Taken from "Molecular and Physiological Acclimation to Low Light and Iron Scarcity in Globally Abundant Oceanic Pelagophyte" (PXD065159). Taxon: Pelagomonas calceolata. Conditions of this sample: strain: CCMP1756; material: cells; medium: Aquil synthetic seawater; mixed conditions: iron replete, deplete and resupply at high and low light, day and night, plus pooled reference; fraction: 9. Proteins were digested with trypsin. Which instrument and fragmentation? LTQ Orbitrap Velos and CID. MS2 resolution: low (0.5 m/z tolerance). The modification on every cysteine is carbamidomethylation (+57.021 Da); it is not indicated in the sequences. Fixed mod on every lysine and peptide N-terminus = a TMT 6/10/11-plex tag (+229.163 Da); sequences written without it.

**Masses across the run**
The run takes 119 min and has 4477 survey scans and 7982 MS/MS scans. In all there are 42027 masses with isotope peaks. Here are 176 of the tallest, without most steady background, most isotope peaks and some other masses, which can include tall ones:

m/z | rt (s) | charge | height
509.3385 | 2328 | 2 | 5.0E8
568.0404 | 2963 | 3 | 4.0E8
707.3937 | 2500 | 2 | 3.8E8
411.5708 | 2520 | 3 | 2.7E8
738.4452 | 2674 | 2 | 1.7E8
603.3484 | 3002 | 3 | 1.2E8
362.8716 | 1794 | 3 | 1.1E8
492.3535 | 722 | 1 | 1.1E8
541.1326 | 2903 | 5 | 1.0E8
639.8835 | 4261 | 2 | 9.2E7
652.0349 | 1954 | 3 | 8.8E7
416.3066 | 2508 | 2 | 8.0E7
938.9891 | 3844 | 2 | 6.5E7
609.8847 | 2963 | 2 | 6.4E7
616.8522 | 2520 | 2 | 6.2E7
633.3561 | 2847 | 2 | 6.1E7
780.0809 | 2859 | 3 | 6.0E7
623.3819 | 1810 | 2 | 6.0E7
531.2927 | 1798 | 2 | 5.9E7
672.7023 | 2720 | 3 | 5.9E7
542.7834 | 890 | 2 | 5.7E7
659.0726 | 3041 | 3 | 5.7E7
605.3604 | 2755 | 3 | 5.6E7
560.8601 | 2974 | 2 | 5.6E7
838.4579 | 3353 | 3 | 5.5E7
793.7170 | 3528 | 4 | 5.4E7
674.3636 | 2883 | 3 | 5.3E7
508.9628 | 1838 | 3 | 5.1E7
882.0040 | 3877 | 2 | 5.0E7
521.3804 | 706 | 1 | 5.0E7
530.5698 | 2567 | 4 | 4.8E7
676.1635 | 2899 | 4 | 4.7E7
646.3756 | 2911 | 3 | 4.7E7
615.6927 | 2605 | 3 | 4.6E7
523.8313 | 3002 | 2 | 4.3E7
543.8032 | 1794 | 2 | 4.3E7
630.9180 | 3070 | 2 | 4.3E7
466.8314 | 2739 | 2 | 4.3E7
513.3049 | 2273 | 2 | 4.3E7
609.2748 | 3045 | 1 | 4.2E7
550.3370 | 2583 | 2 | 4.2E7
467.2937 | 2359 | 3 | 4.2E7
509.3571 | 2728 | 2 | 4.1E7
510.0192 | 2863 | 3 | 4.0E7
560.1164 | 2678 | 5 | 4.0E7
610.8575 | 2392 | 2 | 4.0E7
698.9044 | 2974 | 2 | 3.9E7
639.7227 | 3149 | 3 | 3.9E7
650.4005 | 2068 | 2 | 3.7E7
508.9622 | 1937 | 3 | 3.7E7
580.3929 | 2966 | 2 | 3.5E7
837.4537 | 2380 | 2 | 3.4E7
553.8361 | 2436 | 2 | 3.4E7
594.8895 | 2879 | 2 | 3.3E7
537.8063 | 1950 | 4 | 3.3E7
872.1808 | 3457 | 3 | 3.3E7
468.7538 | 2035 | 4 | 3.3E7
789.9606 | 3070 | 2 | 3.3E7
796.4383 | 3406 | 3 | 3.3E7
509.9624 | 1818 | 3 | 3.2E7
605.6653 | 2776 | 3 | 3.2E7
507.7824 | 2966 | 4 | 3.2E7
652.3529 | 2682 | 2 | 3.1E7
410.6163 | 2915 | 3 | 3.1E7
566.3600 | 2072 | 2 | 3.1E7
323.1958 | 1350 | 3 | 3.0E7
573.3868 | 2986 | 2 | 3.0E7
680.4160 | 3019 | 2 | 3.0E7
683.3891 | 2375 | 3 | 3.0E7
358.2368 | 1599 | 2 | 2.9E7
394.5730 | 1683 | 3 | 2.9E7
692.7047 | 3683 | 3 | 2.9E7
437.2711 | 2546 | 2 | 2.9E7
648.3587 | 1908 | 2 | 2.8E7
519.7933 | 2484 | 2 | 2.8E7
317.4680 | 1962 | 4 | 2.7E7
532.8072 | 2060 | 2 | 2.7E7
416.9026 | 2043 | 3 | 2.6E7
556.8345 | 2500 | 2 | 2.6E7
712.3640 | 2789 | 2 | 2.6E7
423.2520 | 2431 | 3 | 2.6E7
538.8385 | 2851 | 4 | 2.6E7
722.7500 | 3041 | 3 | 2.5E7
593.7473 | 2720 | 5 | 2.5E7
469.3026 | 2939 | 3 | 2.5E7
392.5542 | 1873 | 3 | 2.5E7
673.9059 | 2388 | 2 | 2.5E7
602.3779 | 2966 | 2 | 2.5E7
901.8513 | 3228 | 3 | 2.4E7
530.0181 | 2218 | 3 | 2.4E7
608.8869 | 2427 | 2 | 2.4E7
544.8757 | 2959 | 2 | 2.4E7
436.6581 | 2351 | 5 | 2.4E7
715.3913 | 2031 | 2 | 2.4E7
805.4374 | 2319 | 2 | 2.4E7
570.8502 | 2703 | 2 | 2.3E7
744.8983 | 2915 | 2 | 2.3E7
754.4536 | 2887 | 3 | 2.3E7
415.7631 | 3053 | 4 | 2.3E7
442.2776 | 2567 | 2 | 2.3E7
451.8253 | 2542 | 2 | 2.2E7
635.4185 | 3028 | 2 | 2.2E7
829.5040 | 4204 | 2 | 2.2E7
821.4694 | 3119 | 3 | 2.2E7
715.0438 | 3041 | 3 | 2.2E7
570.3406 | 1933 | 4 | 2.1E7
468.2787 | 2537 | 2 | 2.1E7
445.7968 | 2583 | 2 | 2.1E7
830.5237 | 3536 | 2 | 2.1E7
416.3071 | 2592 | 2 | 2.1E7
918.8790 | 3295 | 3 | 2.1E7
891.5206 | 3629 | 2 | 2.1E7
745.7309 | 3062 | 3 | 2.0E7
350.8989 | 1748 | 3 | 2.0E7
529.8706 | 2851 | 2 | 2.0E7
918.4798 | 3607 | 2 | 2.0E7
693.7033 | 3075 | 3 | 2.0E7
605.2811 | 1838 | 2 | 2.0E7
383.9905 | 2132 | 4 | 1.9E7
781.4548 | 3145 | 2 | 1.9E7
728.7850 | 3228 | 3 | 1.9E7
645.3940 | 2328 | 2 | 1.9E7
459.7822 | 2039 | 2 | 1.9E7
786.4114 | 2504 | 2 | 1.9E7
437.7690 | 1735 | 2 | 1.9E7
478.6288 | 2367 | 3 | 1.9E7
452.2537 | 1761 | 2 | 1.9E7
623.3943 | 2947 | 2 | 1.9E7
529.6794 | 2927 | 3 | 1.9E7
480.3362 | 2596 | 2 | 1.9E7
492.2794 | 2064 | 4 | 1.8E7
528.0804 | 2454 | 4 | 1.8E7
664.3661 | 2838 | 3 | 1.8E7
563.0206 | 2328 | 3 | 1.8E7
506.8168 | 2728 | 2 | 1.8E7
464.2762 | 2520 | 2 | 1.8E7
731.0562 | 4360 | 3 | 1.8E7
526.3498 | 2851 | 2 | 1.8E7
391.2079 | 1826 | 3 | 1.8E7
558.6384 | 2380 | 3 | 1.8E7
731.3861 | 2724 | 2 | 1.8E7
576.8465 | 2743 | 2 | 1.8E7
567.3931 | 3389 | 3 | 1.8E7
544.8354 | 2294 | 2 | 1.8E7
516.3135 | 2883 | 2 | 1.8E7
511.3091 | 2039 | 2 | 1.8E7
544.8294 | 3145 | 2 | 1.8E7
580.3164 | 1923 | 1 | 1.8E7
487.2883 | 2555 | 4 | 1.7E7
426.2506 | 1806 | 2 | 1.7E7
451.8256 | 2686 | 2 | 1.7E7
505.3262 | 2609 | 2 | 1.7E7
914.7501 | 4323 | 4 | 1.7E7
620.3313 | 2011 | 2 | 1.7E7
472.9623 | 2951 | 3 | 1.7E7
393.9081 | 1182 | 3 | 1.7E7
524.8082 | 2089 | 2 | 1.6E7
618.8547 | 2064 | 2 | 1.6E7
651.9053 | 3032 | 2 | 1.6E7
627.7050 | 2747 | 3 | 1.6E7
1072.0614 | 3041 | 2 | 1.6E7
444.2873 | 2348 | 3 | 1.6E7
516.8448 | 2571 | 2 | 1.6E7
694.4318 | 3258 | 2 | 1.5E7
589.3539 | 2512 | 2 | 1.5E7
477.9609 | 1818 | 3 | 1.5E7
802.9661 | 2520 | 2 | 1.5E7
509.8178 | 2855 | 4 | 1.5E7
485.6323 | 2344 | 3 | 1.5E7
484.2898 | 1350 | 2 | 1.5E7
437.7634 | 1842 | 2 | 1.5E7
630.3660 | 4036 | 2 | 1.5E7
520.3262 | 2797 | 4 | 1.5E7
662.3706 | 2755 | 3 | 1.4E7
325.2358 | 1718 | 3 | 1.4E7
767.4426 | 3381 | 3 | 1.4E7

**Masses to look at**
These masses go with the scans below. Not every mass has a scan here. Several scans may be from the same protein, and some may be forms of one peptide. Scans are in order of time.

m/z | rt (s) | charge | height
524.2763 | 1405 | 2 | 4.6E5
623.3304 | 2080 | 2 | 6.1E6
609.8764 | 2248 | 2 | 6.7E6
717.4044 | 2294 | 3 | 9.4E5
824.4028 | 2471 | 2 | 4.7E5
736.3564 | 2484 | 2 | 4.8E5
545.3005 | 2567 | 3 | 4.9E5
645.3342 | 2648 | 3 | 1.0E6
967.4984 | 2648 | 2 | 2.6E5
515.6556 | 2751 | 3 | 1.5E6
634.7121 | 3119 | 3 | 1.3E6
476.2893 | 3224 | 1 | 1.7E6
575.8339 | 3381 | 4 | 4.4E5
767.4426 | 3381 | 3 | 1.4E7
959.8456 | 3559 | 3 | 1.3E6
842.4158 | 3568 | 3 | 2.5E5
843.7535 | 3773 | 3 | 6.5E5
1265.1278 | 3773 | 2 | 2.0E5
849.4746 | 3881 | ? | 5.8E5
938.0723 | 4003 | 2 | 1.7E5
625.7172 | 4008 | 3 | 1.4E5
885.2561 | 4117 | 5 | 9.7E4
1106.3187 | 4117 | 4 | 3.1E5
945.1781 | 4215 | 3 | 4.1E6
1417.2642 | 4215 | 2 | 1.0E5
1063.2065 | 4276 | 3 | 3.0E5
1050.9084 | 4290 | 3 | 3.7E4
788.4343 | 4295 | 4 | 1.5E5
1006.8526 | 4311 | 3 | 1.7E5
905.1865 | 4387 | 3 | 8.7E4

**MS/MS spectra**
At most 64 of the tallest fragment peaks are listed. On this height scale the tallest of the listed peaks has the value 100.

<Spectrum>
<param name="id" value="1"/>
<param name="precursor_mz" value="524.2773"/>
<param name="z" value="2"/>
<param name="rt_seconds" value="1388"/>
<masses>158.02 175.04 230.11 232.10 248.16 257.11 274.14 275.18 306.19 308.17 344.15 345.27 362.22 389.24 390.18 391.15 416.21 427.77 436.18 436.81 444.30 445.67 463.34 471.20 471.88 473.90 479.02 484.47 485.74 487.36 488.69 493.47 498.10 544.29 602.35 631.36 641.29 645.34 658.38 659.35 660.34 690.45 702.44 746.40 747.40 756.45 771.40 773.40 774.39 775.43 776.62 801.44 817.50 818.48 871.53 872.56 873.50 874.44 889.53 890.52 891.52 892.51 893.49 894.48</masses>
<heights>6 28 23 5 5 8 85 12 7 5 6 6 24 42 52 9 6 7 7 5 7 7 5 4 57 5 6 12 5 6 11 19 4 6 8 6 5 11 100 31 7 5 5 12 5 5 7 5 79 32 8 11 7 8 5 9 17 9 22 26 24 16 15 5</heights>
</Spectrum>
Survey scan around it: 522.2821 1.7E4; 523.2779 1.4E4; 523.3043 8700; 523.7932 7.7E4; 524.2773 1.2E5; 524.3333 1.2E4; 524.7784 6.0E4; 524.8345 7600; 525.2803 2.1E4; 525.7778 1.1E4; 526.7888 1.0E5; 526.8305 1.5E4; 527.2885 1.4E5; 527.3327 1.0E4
Candidate: CPGTEVR
Chance of being right: 99%
Fragment annotation:
658.38 → y6
274.14 → y2
774.39 → b5
390.18 → b1
775.43 → b5 M+1
659.35 → y6 M+1
175.04 → y1
362.22 → a1
873.50 → b6
746.40 → a5
645.34 → b4
874.44 → b6 M+1
391.15 → b1 M+1
257.11 → y2-17
158.02 → y1-17
756.45 → b5-18
641.29 → y6-17

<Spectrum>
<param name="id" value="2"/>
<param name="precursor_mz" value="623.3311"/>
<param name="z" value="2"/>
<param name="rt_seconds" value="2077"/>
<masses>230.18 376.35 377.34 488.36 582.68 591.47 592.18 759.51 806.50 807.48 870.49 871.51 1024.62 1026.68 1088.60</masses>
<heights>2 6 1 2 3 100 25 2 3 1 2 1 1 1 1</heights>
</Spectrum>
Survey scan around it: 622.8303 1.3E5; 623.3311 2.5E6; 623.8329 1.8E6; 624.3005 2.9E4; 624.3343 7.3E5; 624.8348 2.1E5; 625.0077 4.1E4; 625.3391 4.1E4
Candidate: SFGSM(+15.99)DK
Chance of being right: 60%
Fragment annotation:
376.35 → y1
870.49 → b6
377.34 → y1 M+1
871.51 → b6 M+1

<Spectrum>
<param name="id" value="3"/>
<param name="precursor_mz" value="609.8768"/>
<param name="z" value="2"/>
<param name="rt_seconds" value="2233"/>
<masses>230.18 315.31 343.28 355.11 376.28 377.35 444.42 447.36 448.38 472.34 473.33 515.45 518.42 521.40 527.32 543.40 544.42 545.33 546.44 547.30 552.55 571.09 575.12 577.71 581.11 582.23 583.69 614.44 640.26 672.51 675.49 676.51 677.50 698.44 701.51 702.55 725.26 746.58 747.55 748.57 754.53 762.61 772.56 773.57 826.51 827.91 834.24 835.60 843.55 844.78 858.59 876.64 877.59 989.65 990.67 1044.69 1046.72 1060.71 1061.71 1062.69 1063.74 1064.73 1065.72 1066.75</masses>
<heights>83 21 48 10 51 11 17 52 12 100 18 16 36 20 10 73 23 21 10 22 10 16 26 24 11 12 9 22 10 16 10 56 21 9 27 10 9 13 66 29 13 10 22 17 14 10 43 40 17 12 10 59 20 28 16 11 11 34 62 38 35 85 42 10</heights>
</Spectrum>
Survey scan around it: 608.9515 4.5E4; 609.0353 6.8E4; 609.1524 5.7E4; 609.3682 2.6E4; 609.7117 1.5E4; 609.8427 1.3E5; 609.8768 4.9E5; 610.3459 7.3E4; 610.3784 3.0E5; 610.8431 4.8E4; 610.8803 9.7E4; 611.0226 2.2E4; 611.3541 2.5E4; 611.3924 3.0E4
Candidate: LEAASAAK
Chance of being right: 99%
Fragment annotation:
472.34 → b2
543.40 → b3
747.55 → y6
876.64 → y7
676.51 → y5
447.36 → y2
376.28 → y1
343.28 → b1
518.42 → y3
748.57 → y6 M+1
701.51 → b5
544.42 → b3 M+1
614.44 → b4
772.56 → b6
677.50 → y5 M+1
315.31 → a1
877.59 → y7 M+1
473.33 → b2 M+1
843.55 → b7
444.42 → a2
515.45 → a3
754.53 → b6-18
448.38 → y2 M+1
377.35 → y1 M+1
858.59 → y7-18
702.55 → b5 M+1

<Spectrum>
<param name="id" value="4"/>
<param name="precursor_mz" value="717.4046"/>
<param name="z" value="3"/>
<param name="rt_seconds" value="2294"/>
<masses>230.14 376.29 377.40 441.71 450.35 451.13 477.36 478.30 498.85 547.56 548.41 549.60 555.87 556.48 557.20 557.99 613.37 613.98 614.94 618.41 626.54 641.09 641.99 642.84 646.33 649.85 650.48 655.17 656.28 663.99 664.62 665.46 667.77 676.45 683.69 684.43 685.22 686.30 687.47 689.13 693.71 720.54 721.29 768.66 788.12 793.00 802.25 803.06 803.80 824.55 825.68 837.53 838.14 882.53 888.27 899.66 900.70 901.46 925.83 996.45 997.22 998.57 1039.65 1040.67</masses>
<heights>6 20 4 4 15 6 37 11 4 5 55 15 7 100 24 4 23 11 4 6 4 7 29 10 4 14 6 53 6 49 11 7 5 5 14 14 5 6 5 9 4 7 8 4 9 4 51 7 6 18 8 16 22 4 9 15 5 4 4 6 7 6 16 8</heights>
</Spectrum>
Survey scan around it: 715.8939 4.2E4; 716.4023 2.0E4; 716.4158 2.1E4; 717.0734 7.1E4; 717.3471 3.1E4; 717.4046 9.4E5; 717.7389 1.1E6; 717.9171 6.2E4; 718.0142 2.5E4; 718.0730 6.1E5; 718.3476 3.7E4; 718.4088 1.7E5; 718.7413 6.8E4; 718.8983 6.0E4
Candidate: RQAVTNPDNTLYATK
Chance of being right: 99%
Fragment annotation:
556.48 → b8^2+
548.41 → y3
655.17 → b10-18^2+
802.25 → b12^2+
663.99 → b10^2+
477.36 → y2
613.37 → b9^2+
376.29 → y1
824.55 → y5
1039.65 → y7
837.53 → b13^2+
899.66 → b6
450.35 → b6^2+
549.60 → y3 M+1
683.69 → y10^2+
684.43 → b4
478.30 → y2 M+1
888.27 → b14^2+
1040.67 → y7 M+1
825.68 → y5 M+1
720.54 → b11^2+
900.70 → b6 M+1
498.85 → b7^2+
882.53 → b6-17
377.40 → y1 M+1
626.54 → y9^2+

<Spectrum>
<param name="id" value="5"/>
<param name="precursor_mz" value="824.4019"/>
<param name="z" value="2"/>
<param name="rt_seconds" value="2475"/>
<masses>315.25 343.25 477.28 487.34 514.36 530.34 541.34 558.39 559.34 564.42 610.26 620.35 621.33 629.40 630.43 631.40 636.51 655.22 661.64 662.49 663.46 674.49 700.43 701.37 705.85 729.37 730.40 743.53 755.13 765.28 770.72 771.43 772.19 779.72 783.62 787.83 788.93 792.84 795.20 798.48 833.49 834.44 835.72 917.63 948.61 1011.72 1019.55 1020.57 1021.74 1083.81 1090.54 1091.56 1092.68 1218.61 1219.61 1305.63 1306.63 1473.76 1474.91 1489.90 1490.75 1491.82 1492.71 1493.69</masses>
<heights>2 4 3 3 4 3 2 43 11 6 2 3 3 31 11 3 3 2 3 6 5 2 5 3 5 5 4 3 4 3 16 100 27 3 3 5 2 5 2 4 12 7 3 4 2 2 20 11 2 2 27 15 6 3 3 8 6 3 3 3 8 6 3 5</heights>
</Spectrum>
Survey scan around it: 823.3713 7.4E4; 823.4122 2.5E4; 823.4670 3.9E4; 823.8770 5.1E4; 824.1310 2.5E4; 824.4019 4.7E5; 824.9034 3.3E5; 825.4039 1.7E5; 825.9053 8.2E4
Candidate: LGNDADCDAGLAAR
Chance of being right: 99%
Fragment annotation:
558.39 → y6
629.40 → b4
1090.54 → b8
1019.55 → y10
1091.56 → b8 M+1
833.49 → y8
1020.57 → y10 M+1
559.34 → y6 M+1
630.43 → b4 M+1
1305.63 → y13
834.44 → y8 M+1
1306.63 → y13 M+1
700.43 → b5
514.36 → b3
343.25 → b1
798.48 → b6-17
1218.61 → b10
1474.91 → b13 M+1
701.37 → b5 M+1
1473.76 → b13
1219.61 → b10 M+1
487.34 → y5
541.34 → y6-17
315.25 → a1
948.61 → y9

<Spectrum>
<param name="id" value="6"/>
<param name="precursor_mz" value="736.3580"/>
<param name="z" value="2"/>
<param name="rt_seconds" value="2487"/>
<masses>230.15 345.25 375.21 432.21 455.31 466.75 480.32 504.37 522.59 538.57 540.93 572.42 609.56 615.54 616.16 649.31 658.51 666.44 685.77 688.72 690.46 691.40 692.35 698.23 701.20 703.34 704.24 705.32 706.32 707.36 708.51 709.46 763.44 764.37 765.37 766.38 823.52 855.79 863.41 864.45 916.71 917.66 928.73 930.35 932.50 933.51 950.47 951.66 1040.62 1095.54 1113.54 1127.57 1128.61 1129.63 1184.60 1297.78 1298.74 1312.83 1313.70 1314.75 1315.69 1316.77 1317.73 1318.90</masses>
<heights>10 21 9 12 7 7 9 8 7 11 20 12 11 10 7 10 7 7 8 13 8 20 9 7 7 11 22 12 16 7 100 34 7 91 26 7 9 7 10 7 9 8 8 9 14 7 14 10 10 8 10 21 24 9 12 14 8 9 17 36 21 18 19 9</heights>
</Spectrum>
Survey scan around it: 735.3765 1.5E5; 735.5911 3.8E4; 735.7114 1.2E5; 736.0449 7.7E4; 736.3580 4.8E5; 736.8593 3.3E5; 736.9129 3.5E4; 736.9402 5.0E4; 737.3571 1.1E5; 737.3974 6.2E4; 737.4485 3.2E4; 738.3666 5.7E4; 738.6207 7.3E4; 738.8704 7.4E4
Candidate: DSGCDVSYALR
Chance of being right: 99%
Fragment annotation:
708.51 → y6
764.37 → b5
709.46 → y6 M+1
765.37 → b5 M+1
1127.57 → y10
345.25 → b1
691.40 → y6-17
1297.78 → b10
950.47 → b7
932.50 → b7-18
432.21 → b2
1184.60 → b9
863.41 → b6
1040.62 → y9
649.31 → b4
951.66 → b7 M+1
1113.54 → b8
823.52 → y7
692.35 → y6-17 M+1
1095.54 → b8-18
1298.74 → b10 M+1
690.46 → y6-18
504.37 → y4-18
864.45 → b6 M+1
933.51 → b7-18 M+1

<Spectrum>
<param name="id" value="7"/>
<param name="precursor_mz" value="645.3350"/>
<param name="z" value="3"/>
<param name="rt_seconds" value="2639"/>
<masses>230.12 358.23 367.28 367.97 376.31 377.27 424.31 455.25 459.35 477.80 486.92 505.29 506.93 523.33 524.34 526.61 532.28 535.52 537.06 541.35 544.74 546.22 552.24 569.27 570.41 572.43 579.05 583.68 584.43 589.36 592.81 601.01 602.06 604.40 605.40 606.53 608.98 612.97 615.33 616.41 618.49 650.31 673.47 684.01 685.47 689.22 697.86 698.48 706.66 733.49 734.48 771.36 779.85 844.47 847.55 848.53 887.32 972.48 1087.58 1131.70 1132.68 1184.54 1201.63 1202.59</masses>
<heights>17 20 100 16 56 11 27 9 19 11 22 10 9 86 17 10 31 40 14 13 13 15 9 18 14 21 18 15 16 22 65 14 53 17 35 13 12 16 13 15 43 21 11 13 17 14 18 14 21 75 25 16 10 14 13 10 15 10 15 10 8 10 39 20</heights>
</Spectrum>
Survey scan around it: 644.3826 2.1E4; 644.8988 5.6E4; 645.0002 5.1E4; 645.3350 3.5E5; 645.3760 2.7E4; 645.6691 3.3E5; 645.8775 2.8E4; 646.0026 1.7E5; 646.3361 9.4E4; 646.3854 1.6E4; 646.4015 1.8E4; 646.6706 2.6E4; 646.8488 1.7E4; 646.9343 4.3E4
Candidate: MGNTPNQDNPLM(+15.99)K
Chance of being right: 99%
Fragment annotation:
367.28 → y4^2+
523.33 → y2
733.49 → y4
376.31 → y1
618.49 → y3-18
535.52 → b8-18^2+
1201.63 → b9
605.40 → a4
532.28 → b3
424.31 → y5^2+
734.48 → y4 M+1
486.92 → b7^2+
706.66 → b11^2+
1202.59 → b9 M+1
524.34 → y2 M+1
1087.58 → b8
844.47 → b6
544.74 → b8^2+
847.55 → y5
615.33 → b4-18
377.27 → y1 M+1
477.80 → b7-18^2+
505.29 → y2-18
972.48 → b7
779.85 → b12^2+

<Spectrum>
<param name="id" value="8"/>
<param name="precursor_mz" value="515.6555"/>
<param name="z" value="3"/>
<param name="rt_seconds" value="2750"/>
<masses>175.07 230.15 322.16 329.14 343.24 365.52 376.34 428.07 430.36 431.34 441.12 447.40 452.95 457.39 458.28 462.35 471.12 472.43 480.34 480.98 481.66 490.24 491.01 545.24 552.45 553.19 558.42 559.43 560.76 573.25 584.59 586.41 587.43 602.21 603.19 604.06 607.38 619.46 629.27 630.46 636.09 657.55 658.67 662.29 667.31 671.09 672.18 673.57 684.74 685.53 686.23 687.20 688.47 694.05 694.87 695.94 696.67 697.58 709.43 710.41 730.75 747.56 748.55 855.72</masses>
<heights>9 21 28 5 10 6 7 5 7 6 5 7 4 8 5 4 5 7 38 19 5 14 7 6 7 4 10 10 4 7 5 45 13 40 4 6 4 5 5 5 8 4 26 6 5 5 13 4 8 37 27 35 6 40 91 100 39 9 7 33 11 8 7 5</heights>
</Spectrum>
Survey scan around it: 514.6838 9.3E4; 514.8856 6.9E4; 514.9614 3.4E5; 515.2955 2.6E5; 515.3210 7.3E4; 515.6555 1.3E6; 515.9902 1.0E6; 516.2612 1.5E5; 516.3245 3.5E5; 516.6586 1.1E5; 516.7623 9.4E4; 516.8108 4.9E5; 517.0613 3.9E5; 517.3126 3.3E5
Candidate: LNEVLGASKR
Chance of being right: 99%
Fragment annotation:
586.41 → b3
602.21 → y9^2+
480.34 → y7^2+
685.53 → b4
686.23 → b9^2+
587.43 → b3 M+1
558.42 → a3
343.24 → b1
175.07 → y1
457.39 → b2
747.56 → y5
855.72 → b6
619.46 → y3

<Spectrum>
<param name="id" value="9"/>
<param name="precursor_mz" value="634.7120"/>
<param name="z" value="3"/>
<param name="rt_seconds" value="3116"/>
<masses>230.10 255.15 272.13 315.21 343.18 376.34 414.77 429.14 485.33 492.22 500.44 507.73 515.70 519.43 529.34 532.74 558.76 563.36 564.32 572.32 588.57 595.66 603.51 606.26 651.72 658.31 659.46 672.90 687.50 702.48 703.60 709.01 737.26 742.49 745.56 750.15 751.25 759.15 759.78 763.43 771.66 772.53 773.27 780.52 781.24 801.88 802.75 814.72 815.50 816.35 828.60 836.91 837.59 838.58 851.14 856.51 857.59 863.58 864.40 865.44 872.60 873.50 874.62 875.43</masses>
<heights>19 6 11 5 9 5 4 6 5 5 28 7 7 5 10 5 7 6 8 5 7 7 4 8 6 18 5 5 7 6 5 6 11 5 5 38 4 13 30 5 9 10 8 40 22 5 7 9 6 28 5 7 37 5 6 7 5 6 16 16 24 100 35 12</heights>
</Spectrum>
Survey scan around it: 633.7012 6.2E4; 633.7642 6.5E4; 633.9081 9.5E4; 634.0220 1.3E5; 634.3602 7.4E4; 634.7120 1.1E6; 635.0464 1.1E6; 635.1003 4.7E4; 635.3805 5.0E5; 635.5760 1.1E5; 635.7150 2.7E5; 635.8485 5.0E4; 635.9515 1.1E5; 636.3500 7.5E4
Candidate: LWETSSINKLPR
Chance of being right: 99%
Fragment annotation:
780.52 → y11^2+
759.78 → b9^2+
816.35 → b10^2+
658.31 → b3
864.40 → b11^2+
272.13 → y2
529.34 → b2
343.18 → b1
856.51 → y5
687.50 → y10^2+
255.15 → y2-17
659.46 → b3 M+1
315.21 → a1
485.33 → y6^2+
742.49 → y4
857.59 → y5 M+1

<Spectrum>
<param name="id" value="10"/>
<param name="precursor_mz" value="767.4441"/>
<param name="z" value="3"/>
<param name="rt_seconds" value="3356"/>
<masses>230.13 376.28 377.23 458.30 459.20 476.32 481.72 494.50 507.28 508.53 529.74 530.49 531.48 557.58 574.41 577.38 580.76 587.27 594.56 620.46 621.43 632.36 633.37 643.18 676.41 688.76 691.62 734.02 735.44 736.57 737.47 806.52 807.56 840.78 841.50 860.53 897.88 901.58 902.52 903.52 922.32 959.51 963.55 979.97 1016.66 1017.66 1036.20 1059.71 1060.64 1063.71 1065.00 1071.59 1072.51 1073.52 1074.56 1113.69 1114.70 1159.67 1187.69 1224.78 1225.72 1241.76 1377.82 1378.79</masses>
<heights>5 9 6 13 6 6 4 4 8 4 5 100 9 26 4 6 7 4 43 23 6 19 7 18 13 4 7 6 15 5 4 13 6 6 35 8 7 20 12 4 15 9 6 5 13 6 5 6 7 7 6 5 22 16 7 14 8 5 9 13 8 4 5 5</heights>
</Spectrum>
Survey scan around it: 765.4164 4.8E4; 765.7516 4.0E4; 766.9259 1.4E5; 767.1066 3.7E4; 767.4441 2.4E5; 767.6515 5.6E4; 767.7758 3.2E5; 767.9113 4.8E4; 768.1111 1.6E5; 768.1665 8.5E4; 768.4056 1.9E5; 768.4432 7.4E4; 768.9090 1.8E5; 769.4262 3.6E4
Candidate: LDEKDQPPIADLMK
Chance of being right: 99%
Fragment annotation:
530.49 → b5^2+
594.56 → b6^2+
557.58 → y8^2+
620.46 → y3
901.58 → y6-18
643.18 → b7^2+
735.44 → y4
922.32 → y12^2+
1113.69 → y8
1016.66 → y7
806.52 → y5
1224.78 → y9-17
458.30 → b2
1187.69 → b6
376.28 → y1
1114.70 → y8 M+1
507.28 → y2
1225.72 → y9-17 M+1
691.62 → b8^2+
1059.71 → b5
1017.66 → y7 M+1
807.56 → y5 M+1
736.57 → y4 M+1
1159.67 → a6
587.27 → b3
1241.76 → y9

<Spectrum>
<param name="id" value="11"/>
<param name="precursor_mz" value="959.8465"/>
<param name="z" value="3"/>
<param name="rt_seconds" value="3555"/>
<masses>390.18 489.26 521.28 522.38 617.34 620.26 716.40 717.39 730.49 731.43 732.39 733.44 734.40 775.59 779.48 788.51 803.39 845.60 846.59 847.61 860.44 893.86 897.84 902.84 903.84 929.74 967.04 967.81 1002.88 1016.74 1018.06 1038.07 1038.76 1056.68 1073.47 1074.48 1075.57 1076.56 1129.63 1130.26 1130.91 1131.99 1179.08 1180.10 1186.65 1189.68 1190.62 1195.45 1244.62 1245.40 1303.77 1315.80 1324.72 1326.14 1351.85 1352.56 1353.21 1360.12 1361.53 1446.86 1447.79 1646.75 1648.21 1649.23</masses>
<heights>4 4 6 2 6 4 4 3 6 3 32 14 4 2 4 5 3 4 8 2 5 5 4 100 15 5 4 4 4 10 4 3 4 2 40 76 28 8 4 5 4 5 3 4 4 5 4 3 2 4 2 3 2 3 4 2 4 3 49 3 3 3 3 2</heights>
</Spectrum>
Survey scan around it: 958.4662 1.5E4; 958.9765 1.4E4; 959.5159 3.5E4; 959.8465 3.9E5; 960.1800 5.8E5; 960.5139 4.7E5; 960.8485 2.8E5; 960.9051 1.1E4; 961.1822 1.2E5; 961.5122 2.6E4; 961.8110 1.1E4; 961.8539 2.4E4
Candidate: CVQDAGVDKGSIDEVILVGGMTR
Chance of being right: 99%
Fragment annotation:
902.84 → y15^2+ or b13^2+
1074.48 → b8 or y10
1073.47 → y19^2+ or b16^2+
732.39 → b4
733.44 → y7
1016.74 → b15^2+
846.59 → y8
521.28 → y5
617.34 → b3
1189.68 → y11
788.51 → b11^2+
860.44 → b6
734.40 → y7 M+1
489.26 → b2
967.04 → b14^2+
779.48 → b11-18^2+
620.26 → y6
1190.62 → y11 M+1
1129.63 → b17^2+
803.39 → b5
1447.79 → y14 M+1
1179.08 → b18^2+
1038.07 → y18^2+
1446.86 → y14
1244.62 → y22^2+
522.38 → y5 M+1
847.61 → y8 M+1

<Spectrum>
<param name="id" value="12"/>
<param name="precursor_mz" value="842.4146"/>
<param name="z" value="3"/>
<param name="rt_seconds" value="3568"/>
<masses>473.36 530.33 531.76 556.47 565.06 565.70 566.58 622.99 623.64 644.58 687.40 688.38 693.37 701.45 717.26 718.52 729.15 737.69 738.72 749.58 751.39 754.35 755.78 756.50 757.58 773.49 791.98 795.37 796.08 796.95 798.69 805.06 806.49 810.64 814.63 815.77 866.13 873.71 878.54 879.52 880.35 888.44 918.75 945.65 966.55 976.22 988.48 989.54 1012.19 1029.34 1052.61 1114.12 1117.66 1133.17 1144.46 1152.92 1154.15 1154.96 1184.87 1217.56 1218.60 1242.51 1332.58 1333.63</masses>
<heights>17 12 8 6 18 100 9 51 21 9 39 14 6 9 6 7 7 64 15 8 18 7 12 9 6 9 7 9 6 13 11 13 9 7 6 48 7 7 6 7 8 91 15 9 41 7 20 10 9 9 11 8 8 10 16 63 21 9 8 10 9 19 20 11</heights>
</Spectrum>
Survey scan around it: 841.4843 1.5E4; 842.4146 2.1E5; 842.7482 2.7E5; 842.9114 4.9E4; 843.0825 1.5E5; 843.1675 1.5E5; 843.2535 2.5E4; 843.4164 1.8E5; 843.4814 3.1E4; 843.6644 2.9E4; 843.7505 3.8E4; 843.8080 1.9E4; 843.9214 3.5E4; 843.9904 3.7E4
Candidate: GMM(+15.99)ADWDNDDANLLKWR
Chance of being right: 15%
Runners-up: GM(+15.99)MADWDNDDANLLKWR (10%)
Positional isomers that this scan does not fully resolve.
Fragment annotation, taking the likeliest candidate:
888.44 → y12^2+
737.69 → y10^2+
622.99 → y8^2+
751.39 → b5
1052.61 → b7
701.45 → y3-17
795.37 → y11^2+
945.65 → y13^2+
718.52 → y3
814.63 → y4-17

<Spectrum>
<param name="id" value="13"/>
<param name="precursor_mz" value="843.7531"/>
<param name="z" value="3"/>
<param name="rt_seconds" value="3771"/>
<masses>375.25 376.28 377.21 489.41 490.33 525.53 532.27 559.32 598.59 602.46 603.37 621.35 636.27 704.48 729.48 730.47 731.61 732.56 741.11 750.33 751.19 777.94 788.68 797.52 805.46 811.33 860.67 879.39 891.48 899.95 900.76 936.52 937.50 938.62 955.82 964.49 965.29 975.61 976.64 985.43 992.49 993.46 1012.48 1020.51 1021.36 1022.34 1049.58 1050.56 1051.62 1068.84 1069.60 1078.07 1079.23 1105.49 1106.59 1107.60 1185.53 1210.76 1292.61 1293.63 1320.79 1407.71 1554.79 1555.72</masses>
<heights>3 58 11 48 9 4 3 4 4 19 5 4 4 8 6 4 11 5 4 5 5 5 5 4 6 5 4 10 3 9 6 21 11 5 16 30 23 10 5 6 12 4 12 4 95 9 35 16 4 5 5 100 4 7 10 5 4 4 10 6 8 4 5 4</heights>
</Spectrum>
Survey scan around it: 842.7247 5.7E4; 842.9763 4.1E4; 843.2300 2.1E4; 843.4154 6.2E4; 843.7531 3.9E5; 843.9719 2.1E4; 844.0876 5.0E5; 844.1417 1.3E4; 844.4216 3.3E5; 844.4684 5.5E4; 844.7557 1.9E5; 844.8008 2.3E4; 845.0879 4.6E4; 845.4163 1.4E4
Candidate: STNGDTMLGGEDFDEELLK
Chance of being right: 99%
Fragment annotation:
1021.36 → b17^2+
376.28 → y1
489.41 → y2
1049.58 → b8
964.49 → b16^2+
936.52 → b7
602.46 → y3
1050.56 → b8 M+1
937.50 → b7 M+1
731.61 → y4
377.21 → y1 M+1
1292.61 → b11
1106.59 → b9
975.61 → y6
899.95 → b15^2+
490.33 → y2 M+1
1293.63 → b11 M+1
805.46 → b6
603.37 → y3 M+1
1107.60 → b9 M+1
1554.79 → b13
777.94 → b13^2+
976.64 → y6 M+1
732.56 → y4 M+1
1555.72 → b13 M+1
860.67 → y5
1407.71 → b12
741.11 → y11^2+
797.52 → y12^2+
532.27 → b3

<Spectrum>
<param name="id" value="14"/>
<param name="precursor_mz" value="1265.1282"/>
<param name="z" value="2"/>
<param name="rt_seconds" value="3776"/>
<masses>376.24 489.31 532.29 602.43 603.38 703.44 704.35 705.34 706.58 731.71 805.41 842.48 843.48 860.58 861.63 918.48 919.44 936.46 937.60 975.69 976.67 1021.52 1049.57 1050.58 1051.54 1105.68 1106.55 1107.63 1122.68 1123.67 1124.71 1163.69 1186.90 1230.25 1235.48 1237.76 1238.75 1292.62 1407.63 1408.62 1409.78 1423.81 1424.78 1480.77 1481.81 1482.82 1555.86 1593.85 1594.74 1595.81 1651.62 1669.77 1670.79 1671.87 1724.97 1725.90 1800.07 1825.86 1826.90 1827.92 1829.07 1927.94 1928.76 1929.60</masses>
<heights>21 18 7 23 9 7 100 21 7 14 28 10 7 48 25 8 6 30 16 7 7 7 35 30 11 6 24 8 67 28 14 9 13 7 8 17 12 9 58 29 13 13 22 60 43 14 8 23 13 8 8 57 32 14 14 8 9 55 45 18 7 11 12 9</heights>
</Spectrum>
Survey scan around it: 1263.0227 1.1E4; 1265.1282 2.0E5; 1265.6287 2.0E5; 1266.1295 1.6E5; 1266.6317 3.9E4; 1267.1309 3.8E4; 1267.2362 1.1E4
Same neutral mass as scan 13, in a different charge state and at about the same time. The peaks in common include scan 13's b9, b11, b12, y1, y2, y3, y5 and y6.
Candidate: STNGDTMLGGEDFDEELLK
Chance of being right: 99%
Fragment annotation:
704.35 → b5
1122.68 → y7
1480.77 → y11
1407.63 → b12
1669.77 → b14
1825.86 → y14
860.58 → y5
1826.90 → y14 M+1
1481.81 → y11 M+1
1049.57 → b8
1670.79 → b14 M+1
936.46 → b7
1408.62 → b12 M+1
1123.67 → y7 M+1
805.41 → b6
861.63 → y5 M+1
1106.55 → b9
602.43 → y3
1593.85 → y12
705.34 → b5 M+1
376.24 → y1
489.31 → y2
1237.76 → y8
937.60 → b7 M+1
1724.97 → y13
1594.74 → y12 M+1
1423.81 → y10
1238.75 → y8 M+1
1928.76 → b16 M+1
1927.94 → b16
842.48 → y5-18
1292.62 → b11
1163.69 → b10
603.38 → y3 M+1
1107.63 → b9 M+1
1651.62 → b14-18
1725.90 → y13 M+1
918.48 → b7-18
975.69 → y6
703.44 → y10-18^2+
532.29 → b3
1021.52 → a8
1105.68 → y7-17

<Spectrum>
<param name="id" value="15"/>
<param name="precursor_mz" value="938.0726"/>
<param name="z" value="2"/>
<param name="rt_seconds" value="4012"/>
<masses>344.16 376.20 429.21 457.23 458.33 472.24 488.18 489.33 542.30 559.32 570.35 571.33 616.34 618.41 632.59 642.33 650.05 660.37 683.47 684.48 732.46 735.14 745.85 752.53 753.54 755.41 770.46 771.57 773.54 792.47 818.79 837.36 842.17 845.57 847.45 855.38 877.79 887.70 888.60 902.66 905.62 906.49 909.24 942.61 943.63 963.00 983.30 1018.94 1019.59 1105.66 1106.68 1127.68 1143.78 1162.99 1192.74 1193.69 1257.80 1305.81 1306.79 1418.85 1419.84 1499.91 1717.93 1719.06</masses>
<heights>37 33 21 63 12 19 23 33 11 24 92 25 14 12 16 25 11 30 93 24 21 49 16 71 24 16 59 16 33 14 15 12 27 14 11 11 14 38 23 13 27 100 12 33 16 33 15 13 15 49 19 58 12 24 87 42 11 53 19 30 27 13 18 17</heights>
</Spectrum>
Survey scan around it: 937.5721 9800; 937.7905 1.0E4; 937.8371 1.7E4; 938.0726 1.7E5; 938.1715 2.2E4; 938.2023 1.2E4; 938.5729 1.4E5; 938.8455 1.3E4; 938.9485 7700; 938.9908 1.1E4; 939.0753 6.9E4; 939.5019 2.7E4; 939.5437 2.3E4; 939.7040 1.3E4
Candidate: NILLSYPLNEIK
Chance of being right: 99%
Fragment annotation:
683.47 → b4
570.35 → b3
1192.74 → y8
752.53 → b5-18
457.23 → b2
770.46 → b5
1305.81 → y9
1105.66 → y7
1193.69 → y8 M+1
344.16 → b1
489.33 → y2
942.61 → y6
376.20 → y1
1418.85 → y10
1419.84 → y10 M+1
571.33 → b3 M+1
684.48 → b4 M+1
429.21 → a2
732.46 → y4
472.24 → y2-17 or y6^2+
1106.68 → y7 M+1
1306.79 → y9 M+1
943.63 → y6 M+1
771.57 → b5 M+1
845.57 → y5
1499.91 → b11
458.33 → b2 M+1
1143.78 → b8
618.41 → y3
542.30 → a3
1257.80 → b9

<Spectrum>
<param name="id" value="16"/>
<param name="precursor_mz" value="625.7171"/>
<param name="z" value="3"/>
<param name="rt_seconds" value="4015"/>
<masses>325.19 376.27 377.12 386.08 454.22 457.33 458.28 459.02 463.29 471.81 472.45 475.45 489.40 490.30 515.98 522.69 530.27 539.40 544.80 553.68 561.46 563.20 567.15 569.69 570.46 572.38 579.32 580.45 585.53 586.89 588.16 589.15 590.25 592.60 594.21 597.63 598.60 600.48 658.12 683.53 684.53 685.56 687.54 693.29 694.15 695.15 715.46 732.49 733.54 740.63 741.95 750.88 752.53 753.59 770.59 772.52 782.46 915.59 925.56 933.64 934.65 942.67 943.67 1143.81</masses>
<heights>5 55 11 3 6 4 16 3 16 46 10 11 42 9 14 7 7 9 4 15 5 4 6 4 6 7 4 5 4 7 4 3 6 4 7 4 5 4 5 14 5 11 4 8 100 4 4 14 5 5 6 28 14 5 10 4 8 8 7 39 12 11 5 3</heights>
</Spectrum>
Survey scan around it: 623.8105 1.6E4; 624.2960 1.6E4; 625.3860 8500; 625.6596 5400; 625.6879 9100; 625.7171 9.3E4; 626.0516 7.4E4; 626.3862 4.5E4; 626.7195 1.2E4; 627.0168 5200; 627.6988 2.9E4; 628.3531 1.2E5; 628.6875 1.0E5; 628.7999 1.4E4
The same neutral mass as scan 15, at another charge and at about the same time. Shared peaks include scan 15's b3, b4, b5, b8, y1, y2, y4 and y6.
Candidate: NILLSYPLNEIK
Chance of being right: 99%
Fragment annotation:
694.15 → b10^2+
376.27 → y1
471.81 → y6^2+
489.40 → y2
933.64 → b6
750.88 → b11^2+
458.28 → b6-18^2+
553.68 → y7^2+
515.98 → b7^2+
752.53 → b5-18
732.49 → y4
683.53 → b4
934.65 → b6 M+1
377.12 → y1 M+1
942.67 → y6
770.59 → b5
490.30 → y2 M+1
915.59 → b6-18
572.38 → b8^2+
570.46 → b3
684.53 → b4 M+1
733.54 → y4 M+1
943.67 → y6 M+1
457.33 → b2
715.46 → y4-17
600.48 → y3-18
1143.81 → b8

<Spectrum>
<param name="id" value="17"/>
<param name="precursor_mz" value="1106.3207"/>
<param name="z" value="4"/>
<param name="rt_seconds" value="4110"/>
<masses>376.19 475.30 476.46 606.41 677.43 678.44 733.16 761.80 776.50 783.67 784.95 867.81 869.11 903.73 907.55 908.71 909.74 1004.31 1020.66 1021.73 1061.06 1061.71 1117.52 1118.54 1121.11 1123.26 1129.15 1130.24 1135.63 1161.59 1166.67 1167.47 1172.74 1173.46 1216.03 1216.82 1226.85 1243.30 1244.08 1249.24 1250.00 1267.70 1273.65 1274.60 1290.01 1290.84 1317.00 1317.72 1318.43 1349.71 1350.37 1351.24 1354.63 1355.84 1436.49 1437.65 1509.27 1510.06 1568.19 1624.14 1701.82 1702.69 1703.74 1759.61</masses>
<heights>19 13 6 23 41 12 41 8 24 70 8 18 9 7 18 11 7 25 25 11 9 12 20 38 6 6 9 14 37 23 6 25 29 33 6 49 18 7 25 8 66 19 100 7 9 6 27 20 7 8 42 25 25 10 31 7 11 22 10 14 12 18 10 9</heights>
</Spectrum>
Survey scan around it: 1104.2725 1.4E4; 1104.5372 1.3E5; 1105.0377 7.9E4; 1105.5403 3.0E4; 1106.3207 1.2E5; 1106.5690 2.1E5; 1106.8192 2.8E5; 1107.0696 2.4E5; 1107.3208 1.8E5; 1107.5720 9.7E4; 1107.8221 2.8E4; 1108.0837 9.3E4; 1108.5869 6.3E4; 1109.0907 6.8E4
Candidate: AATAETGFEKTPAGSQDISEQEYFDNGVLMVAMVK
Chance of being right: 99%
Fragment annotation:
783.67 → b11^2+
733.16 → b10^2+
677.43 → y4
1317.00 → y21^2+
1020.66 → y7
1354.63 → b22^2+
776.50 → y5
606.41 → y3
1161.59 → b19^2+
1117.52 → b18^2+
1317.72 → y32^3+
376.19 → y1
867.81 → b13^2+
907.55 → y6
1624.14 → b26^2+
475.30 → y2
1701.82 → b28^2+
678.44 → y4 M+1
908.71 → y6 M+1
1509.27 → b24^2+
1021.73 → y7 M+1
1061.06 → b17^2+
1290.01 → b21^2+

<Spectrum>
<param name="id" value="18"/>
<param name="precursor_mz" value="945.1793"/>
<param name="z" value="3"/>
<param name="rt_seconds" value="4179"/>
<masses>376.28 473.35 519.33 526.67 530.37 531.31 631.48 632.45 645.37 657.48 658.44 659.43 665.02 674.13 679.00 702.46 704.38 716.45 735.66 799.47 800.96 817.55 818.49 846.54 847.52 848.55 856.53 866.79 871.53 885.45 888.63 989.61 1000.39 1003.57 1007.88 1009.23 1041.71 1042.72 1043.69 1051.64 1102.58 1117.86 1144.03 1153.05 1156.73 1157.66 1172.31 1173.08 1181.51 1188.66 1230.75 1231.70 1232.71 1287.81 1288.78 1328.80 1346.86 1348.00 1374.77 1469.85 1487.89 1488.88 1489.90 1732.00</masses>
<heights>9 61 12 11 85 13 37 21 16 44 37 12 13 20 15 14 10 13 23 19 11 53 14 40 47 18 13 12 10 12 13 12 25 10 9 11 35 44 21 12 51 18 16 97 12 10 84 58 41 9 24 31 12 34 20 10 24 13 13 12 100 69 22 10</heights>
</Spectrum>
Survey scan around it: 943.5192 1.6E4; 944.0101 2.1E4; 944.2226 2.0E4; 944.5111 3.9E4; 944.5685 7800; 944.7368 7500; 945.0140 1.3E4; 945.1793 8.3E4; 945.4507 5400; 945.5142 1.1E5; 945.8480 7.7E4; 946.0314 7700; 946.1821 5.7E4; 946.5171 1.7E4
Candidate: ELDGLNTTDVSLPFITADATGPK
Chance of being right: 99%
Fragment annotation:
1487.89 → b12
1153.05 → b20^2+
530.37 → y3
1172.31 → b21-18^2+
1488.88 → b12 M+1
473.35 → y2
817.55 → y6
1181.51 → b21^2+ or y21^2+
631.48 → y4
1287.81 → b10
1346.86 → y11
735.66 → b12-18^2+
674.13 → y11^2+
1288.78 → b10 M+1
799.47 → y6-18
679.00 → b11-18^2+
818.49 → y6 M+1
702.46 → y5
531.31 → y3 M+1
1374.77 → b11
888.63 → y7
1348.00 → y11 M+1
665.02 → y11-18^2+
989.61 → y8
866.79 → b14^2+
1469.85 → b12-18
1009.23 → b17^2+
1732.00 → b14
1328.80 → y11-18
871.53 → b6
376.28 → y1
1188.66 → b9

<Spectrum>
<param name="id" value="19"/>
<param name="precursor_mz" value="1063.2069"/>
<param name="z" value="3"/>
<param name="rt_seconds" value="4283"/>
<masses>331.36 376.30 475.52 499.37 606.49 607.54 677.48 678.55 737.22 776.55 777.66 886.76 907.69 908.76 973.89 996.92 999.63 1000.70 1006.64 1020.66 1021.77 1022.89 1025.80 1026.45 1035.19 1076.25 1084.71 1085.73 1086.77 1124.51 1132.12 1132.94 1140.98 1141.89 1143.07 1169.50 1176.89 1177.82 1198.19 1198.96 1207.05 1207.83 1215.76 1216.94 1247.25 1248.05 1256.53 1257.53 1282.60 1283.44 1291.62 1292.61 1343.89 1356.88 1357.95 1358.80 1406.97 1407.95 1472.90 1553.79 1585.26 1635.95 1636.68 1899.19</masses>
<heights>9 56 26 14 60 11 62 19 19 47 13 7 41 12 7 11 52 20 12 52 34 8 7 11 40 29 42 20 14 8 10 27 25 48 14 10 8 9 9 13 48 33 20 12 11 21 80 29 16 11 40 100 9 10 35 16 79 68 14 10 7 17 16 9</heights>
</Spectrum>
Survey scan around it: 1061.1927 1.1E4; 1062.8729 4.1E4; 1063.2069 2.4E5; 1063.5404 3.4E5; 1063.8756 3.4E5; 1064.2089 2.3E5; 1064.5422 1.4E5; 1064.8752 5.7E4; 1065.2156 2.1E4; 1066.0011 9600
Compared with scan 17, this peptide measures about 1234.65 Da lighter. Recurring here: that scan's y1, y2, y3, y4, y5, y6 and y7. Shifted by that mass, divided by the ion's charge: that scan's b22^2+ to 737.22 (b12^2+ here), b26^2+ to 1006.64 (b16^2+ here), b28^2+ to 1084.71 (b18^2+ here).
Candidate: TPAGSQDISEQEYFDNGVLMVAMVK
Chance of being right: 99%
Fragment annotation:
1256.53 → b21^2+
1406.97 → b24^2+
677.48 → y4
606.49 → y3
376.30 → y1
999.63 → b8
1020.66 → y7
1207.05 → b20^2+
776.55 → y5
1084.71 → b18^2+
907.69 → y6
1291.62 → b22^2+
1035.19 → b17^2+
1021.77 → y7 M+1
475.52 → y2
1140.98 → b19^2+
1000.70 → b8 M+1
1215.76 → b10
678.55 → y4 M+1
737.22 → b12^2+
1635.95 → b13
1282.60 → b22-18^2+
1472.90 → b12
499.37 → b3
777.66 → y5 M+1
1216.94 → b10 M+1
908.76 → y6 M+1
1006.64 → b16^2+
1247.25 → b21-18^2+
607.54 → y3 M+1
1132.12 → b19-18^2+
331.36 → b1
1176.89 → y9
1025.80 → b17-18^2+
886.76 → b7

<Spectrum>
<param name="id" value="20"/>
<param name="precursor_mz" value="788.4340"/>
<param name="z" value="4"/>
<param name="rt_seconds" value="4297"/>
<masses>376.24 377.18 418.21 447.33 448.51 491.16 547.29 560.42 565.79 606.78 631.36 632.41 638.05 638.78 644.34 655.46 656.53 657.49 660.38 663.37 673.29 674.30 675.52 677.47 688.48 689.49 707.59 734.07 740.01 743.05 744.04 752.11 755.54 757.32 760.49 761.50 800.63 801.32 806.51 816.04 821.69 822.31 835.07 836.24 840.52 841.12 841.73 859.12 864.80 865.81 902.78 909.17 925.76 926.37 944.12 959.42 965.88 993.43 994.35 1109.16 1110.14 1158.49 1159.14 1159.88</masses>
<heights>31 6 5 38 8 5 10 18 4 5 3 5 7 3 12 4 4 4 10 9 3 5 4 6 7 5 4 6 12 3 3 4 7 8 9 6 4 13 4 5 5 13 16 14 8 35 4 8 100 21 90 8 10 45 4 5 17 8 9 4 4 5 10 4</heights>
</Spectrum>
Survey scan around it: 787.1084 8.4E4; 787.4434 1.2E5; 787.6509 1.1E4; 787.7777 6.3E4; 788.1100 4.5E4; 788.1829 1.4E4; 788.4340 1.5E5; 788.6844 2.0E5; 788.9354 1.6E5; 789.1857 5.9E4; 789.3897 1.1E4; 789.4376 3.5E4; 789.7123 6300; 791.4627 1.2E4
Candidate: DTEGEQLAGLKESLGDDVFGAIAK
Chance of being right: 99%
Fragment annotation:
902.78 → y22^3+
447.33 → y2
376.24 → y1
560.42 → y3
965.88 → b14^2+
801.32 → b11^2+
547.29 → a3
994.35 → b15^2+
448.51 → y2 M+1
909.17 → b13^2+
688.48 → y5
377.18 → y1 M+1
632.41 → b4
1109.16 → b17^2+
631.36 → y4

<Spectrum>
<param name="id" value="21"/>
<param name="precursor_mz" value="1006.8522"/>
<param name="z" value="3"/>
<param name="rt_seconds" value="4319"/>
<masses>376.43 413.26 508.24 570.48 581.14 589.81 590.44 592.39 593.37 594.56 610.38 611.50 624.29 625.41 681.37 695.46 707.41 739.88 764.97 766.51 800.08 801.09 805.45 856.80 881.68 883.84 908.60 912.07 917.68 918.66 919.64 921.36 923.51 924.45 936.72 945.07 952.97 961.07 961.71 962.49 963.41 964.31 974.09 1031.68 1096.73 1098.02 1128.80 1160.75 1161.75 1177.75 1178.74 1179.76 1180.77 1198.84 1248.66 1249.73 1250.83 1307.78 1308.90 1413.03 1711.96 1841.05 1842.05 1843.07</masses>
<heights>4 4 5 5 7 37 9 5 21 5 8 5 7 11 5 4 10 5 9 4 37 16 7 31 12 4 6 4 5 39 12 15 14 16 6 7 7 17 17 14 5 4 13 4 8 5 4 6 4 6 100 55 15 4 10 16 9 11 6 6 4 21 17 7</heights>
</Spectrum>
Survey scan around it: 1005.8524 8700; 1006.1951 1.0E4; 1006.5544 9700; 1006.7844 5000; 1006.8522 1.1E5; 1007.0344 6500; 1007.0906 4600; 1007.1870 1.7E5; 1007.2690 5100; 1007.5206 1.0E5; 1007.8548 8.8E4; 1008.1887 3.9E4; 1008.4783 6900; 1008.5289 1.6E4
Candidate: YSLPDLPYAYDALEPSIDAATM(+15.99)K
Chance of being right: 99%
Fragment annotation:
1178.74 → y9 or b8
918.66 → b6
800.08 → b12^2+
589.81 → y9^2+ or b8^2+
856.80 → b13^2+
593.37 → b3
1841.05 → y15 or b14
1249.73 → b9
921.36 → y15^2+ or b14^2+
881.68 → y6
919.64 → b6 M+1
625.41 → b9^2+
1307.78 → y10
1248.66 → b21^2+
1250.83 → b9 M+1
805.45 → b5
1413.03 → b10
1308.90 → y10 M+1
594.56 → b3 M+1
1711.96 → b13
766.51 → y5
695.46 → y4
376.43 → y1

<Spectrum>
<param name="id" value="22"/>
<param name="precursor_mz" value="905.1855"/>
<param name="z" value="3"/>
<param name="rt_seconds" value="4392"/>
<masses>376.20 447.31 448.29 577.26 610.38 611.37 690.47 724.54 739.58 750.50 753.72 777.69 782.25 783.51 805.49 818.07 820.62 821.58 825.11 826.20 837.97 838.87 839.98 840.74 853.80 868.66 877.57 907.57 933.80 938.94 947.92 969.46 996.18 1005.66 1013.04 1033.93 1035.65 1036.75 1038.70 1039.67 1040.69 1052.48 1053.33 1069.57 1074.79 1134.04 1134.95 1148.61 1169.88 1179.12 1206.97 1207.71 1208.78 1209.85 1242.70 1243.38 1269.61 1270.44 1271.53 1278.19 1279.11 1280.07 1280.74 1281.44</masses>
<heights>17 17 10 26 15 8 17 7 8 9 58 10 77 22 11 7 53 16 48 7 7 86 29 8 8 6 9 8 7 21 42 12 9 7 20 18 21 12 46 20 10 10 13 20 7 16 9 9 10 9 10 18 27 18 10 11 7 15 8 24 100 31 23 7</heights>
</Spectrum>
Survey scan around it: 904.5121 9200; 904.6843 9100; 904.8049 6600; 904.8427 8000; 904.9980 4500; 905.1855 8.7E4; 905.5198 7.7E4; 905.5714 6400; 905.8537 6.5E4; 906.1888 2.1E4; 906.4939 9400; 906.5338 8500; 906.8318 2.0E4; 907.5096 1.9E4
Candidate: AFELSEELKGIMSPLYAK
Chance of being right: 99%
Fragment annotation:
838.87 → b11^2+
782.25 → b10^2+
753.72 → b9^2+
820.62 → y5
1038.70 → y7
947.92 → b13^2+
1208.78 → y9
577.26 → b3
783.51 → y10^2+
1035.65 → b7
1039.67 → y7 M+1
1209.85 → y9 M+1
690.47 → b4
447.31 → y2
821.58 → y5 M+1
1134.04 → y16^2+ or b16^2+
610.38 → y3
1036.75 → b7 M+1
969.46 → y13^2+
805.49 → y17^3+
1169.88 → b17^2+
1148.61 → b8
996.18 → b14^2+
907.57 → y6
611.37 → y3 M+1

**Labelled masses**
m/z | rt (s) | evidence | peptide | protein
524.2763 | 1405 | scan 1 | CPGTEVR | Acetohydroxy-acid reductoisomerase (A0A7S4E4Z7)
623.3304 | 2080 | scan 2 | SFGSM(+15.99)DK (uncertain) | Superoxide dismutase [Fe] (A0A8J2SSB3), if the peptide is right
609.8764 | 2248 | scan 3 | LEAASAAK | Uncharacterized protein (A0A8J2S6S2)
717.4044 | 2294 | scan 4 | RQAVTNPDNTLYATK | Chaperone DnaK (A0A8J2SSY5)
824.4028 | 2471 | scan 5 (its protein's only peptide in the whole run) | LGNDADCDAGLAAR | Uncharacterized protein (A0A8J2WWW1) (rests on one peptide)
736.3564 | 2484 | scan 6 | DSGCDVSYALR | Acetohydroxy-acid reductoisomerase (A0A7S4E4Z7)
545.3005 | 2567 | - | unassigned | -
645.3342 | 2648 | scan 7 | MGNTPNQDNPLM(+15.99)K | Superoxide dismutase [Fe] (A0A8J2SSB3)
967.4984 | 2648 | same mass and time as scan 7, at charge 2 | MGNTPNQDNPLM(+15.99)K | Superoxide dismutase [Fe] (A0A8J2SSB3)
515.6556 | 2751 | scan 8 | LNEVLGASKR | Uncharacterized protein (A0A8J2S6S2)
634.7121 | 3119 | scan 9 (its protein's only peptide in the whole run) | LWETSSINKLPR | EF-hand domain-containing protein (A0A8J2STZ1) (rests on one peptide)
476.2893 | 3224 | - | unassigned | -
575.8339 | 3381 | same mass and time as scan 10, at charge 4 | LDEKDQPPIADLMK | Superoxide dismutase [Fe] (A0A8J2SSB3)
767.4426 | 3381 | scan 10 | LDEKDQPPIADLMK | Superoxide dismutase [Fe] (A0A8J2SSB3)
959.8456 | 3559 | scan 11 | CVQDAGVDKGSIDEVILVGGMTR | Chaperone DnaK (A0A8J2SSY5)
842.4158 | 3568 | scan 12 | GMM(+15.99)ADWDNDDANLLKWR (only a guess) | Acetohydroxy-acid reductoisomerase (A0A7S4E4Z7), if the peptide is right
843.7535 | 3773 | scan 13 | STNGDTMLGGEDFDEELLK | Chaperone DnaK (A0A8J2SSY5)
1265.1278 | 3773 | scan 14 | STNGDTMLGGEDFDEELLK | Chaperone DnaK (A0A8J2SSY5)
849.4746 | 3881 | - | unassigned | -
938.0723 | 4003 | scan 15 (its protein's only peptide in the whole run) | NILLSYPLNEIK | Photosystem I assembly protein Ycf4 (A0A7S4E255) (rests on one peptide)
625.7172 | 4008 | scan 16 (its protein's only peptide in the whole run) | NILLSYPLNEIK | Photosystem I assembly protein Ycf4 (A0A7S4E255) (rests on one peptide)
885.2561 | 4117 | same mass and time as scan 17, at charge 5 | AATAETGFEKTPAGSQDISEQEYFDNGVLMVAMVK | Acetohydroxy-acid reductoisomerase (A0A7S4E4Z7)
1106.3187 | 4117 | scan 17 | AATAETGFEKTPAGSQDISEQEYFDNGVLMVAMVK | Acetohydroxy-acid reductoisomerase (A0A7S4E4Z7)
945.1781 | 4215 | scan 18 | ELDGLNTTDVSLPFITADATGPK | Chaperone DnaK (A0A8J2SSY5)
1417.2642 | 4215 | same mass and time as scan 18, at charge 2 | ELDGLNTTDVSLPFITADATGPK | Chaperone DnaK (A0A8J2SSY5)
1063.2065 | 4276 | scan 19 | TPAGSQDISEQEYFDNGVLMVAMVK | Acetohydroxy-acid reductoisomerase (A0A7S4E4Z7)
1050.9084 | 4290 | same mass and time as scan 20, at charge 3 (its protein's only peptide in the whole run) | DTEGEQLAGLKESLGDDVFGAIAK | Sulfatase-modifying factor enzyme-like domain-containing protein (A0A8J2SID5) (rests on one peptide)
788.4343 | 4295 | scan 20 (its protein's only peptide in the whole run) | DTEGEQLAGLKESLGDDVFGAIAK | Sulfatase-modifying factor enzyme-like domain-containing protein (A0A8J2SID5) (rests on one peptide)
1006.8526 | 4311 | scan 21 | YSLPDLPYAYDALEPSIDAATM(+15.99)K | Superoxide dismutase [Fe] (A0A8J2SSB3)
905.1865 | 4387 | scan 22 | AFELSEELKGIMSPLYAK | Acetohydroxy-acid reductoisomerase (A0A7S4E4Z7)

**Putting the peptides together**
- Scans 1, 6, 17, 19 and 22: 5 peptides of Acetohydroxy-acid reductoisomerase (PCAL00307_LOCUS5007, A0A7S4E4Z7). These scans cover residues 129-139, 227-233, 356-373 and 403-437 of its 584 residues. Scan 12 may belong here too.
- Scans 3 and 8: 2 peptides of Uncharacterized protein (PECAL_1P12670, A0A8J2S6S2). These scans cover residues 141-150 and 239-246 of its 441 residues.
- Scans 4, 11, 13, 14 and 18: 4 peptides of Chaperone DnaK (PECAL_4P13820, A0A8J2SSY5). These scans cover residues 81-95, 243-261, 295-317 and 346-368 of its 660 residues.
- Scans 7, 10 and 21: 3 peptides of Superoxide dismutase [Fe] (PECAL_4P05270, A0A8J2SSB3). These scans cover residues 73-95, 119-132 and 216-228 of its 286 residues. Scan 2 may belong here too.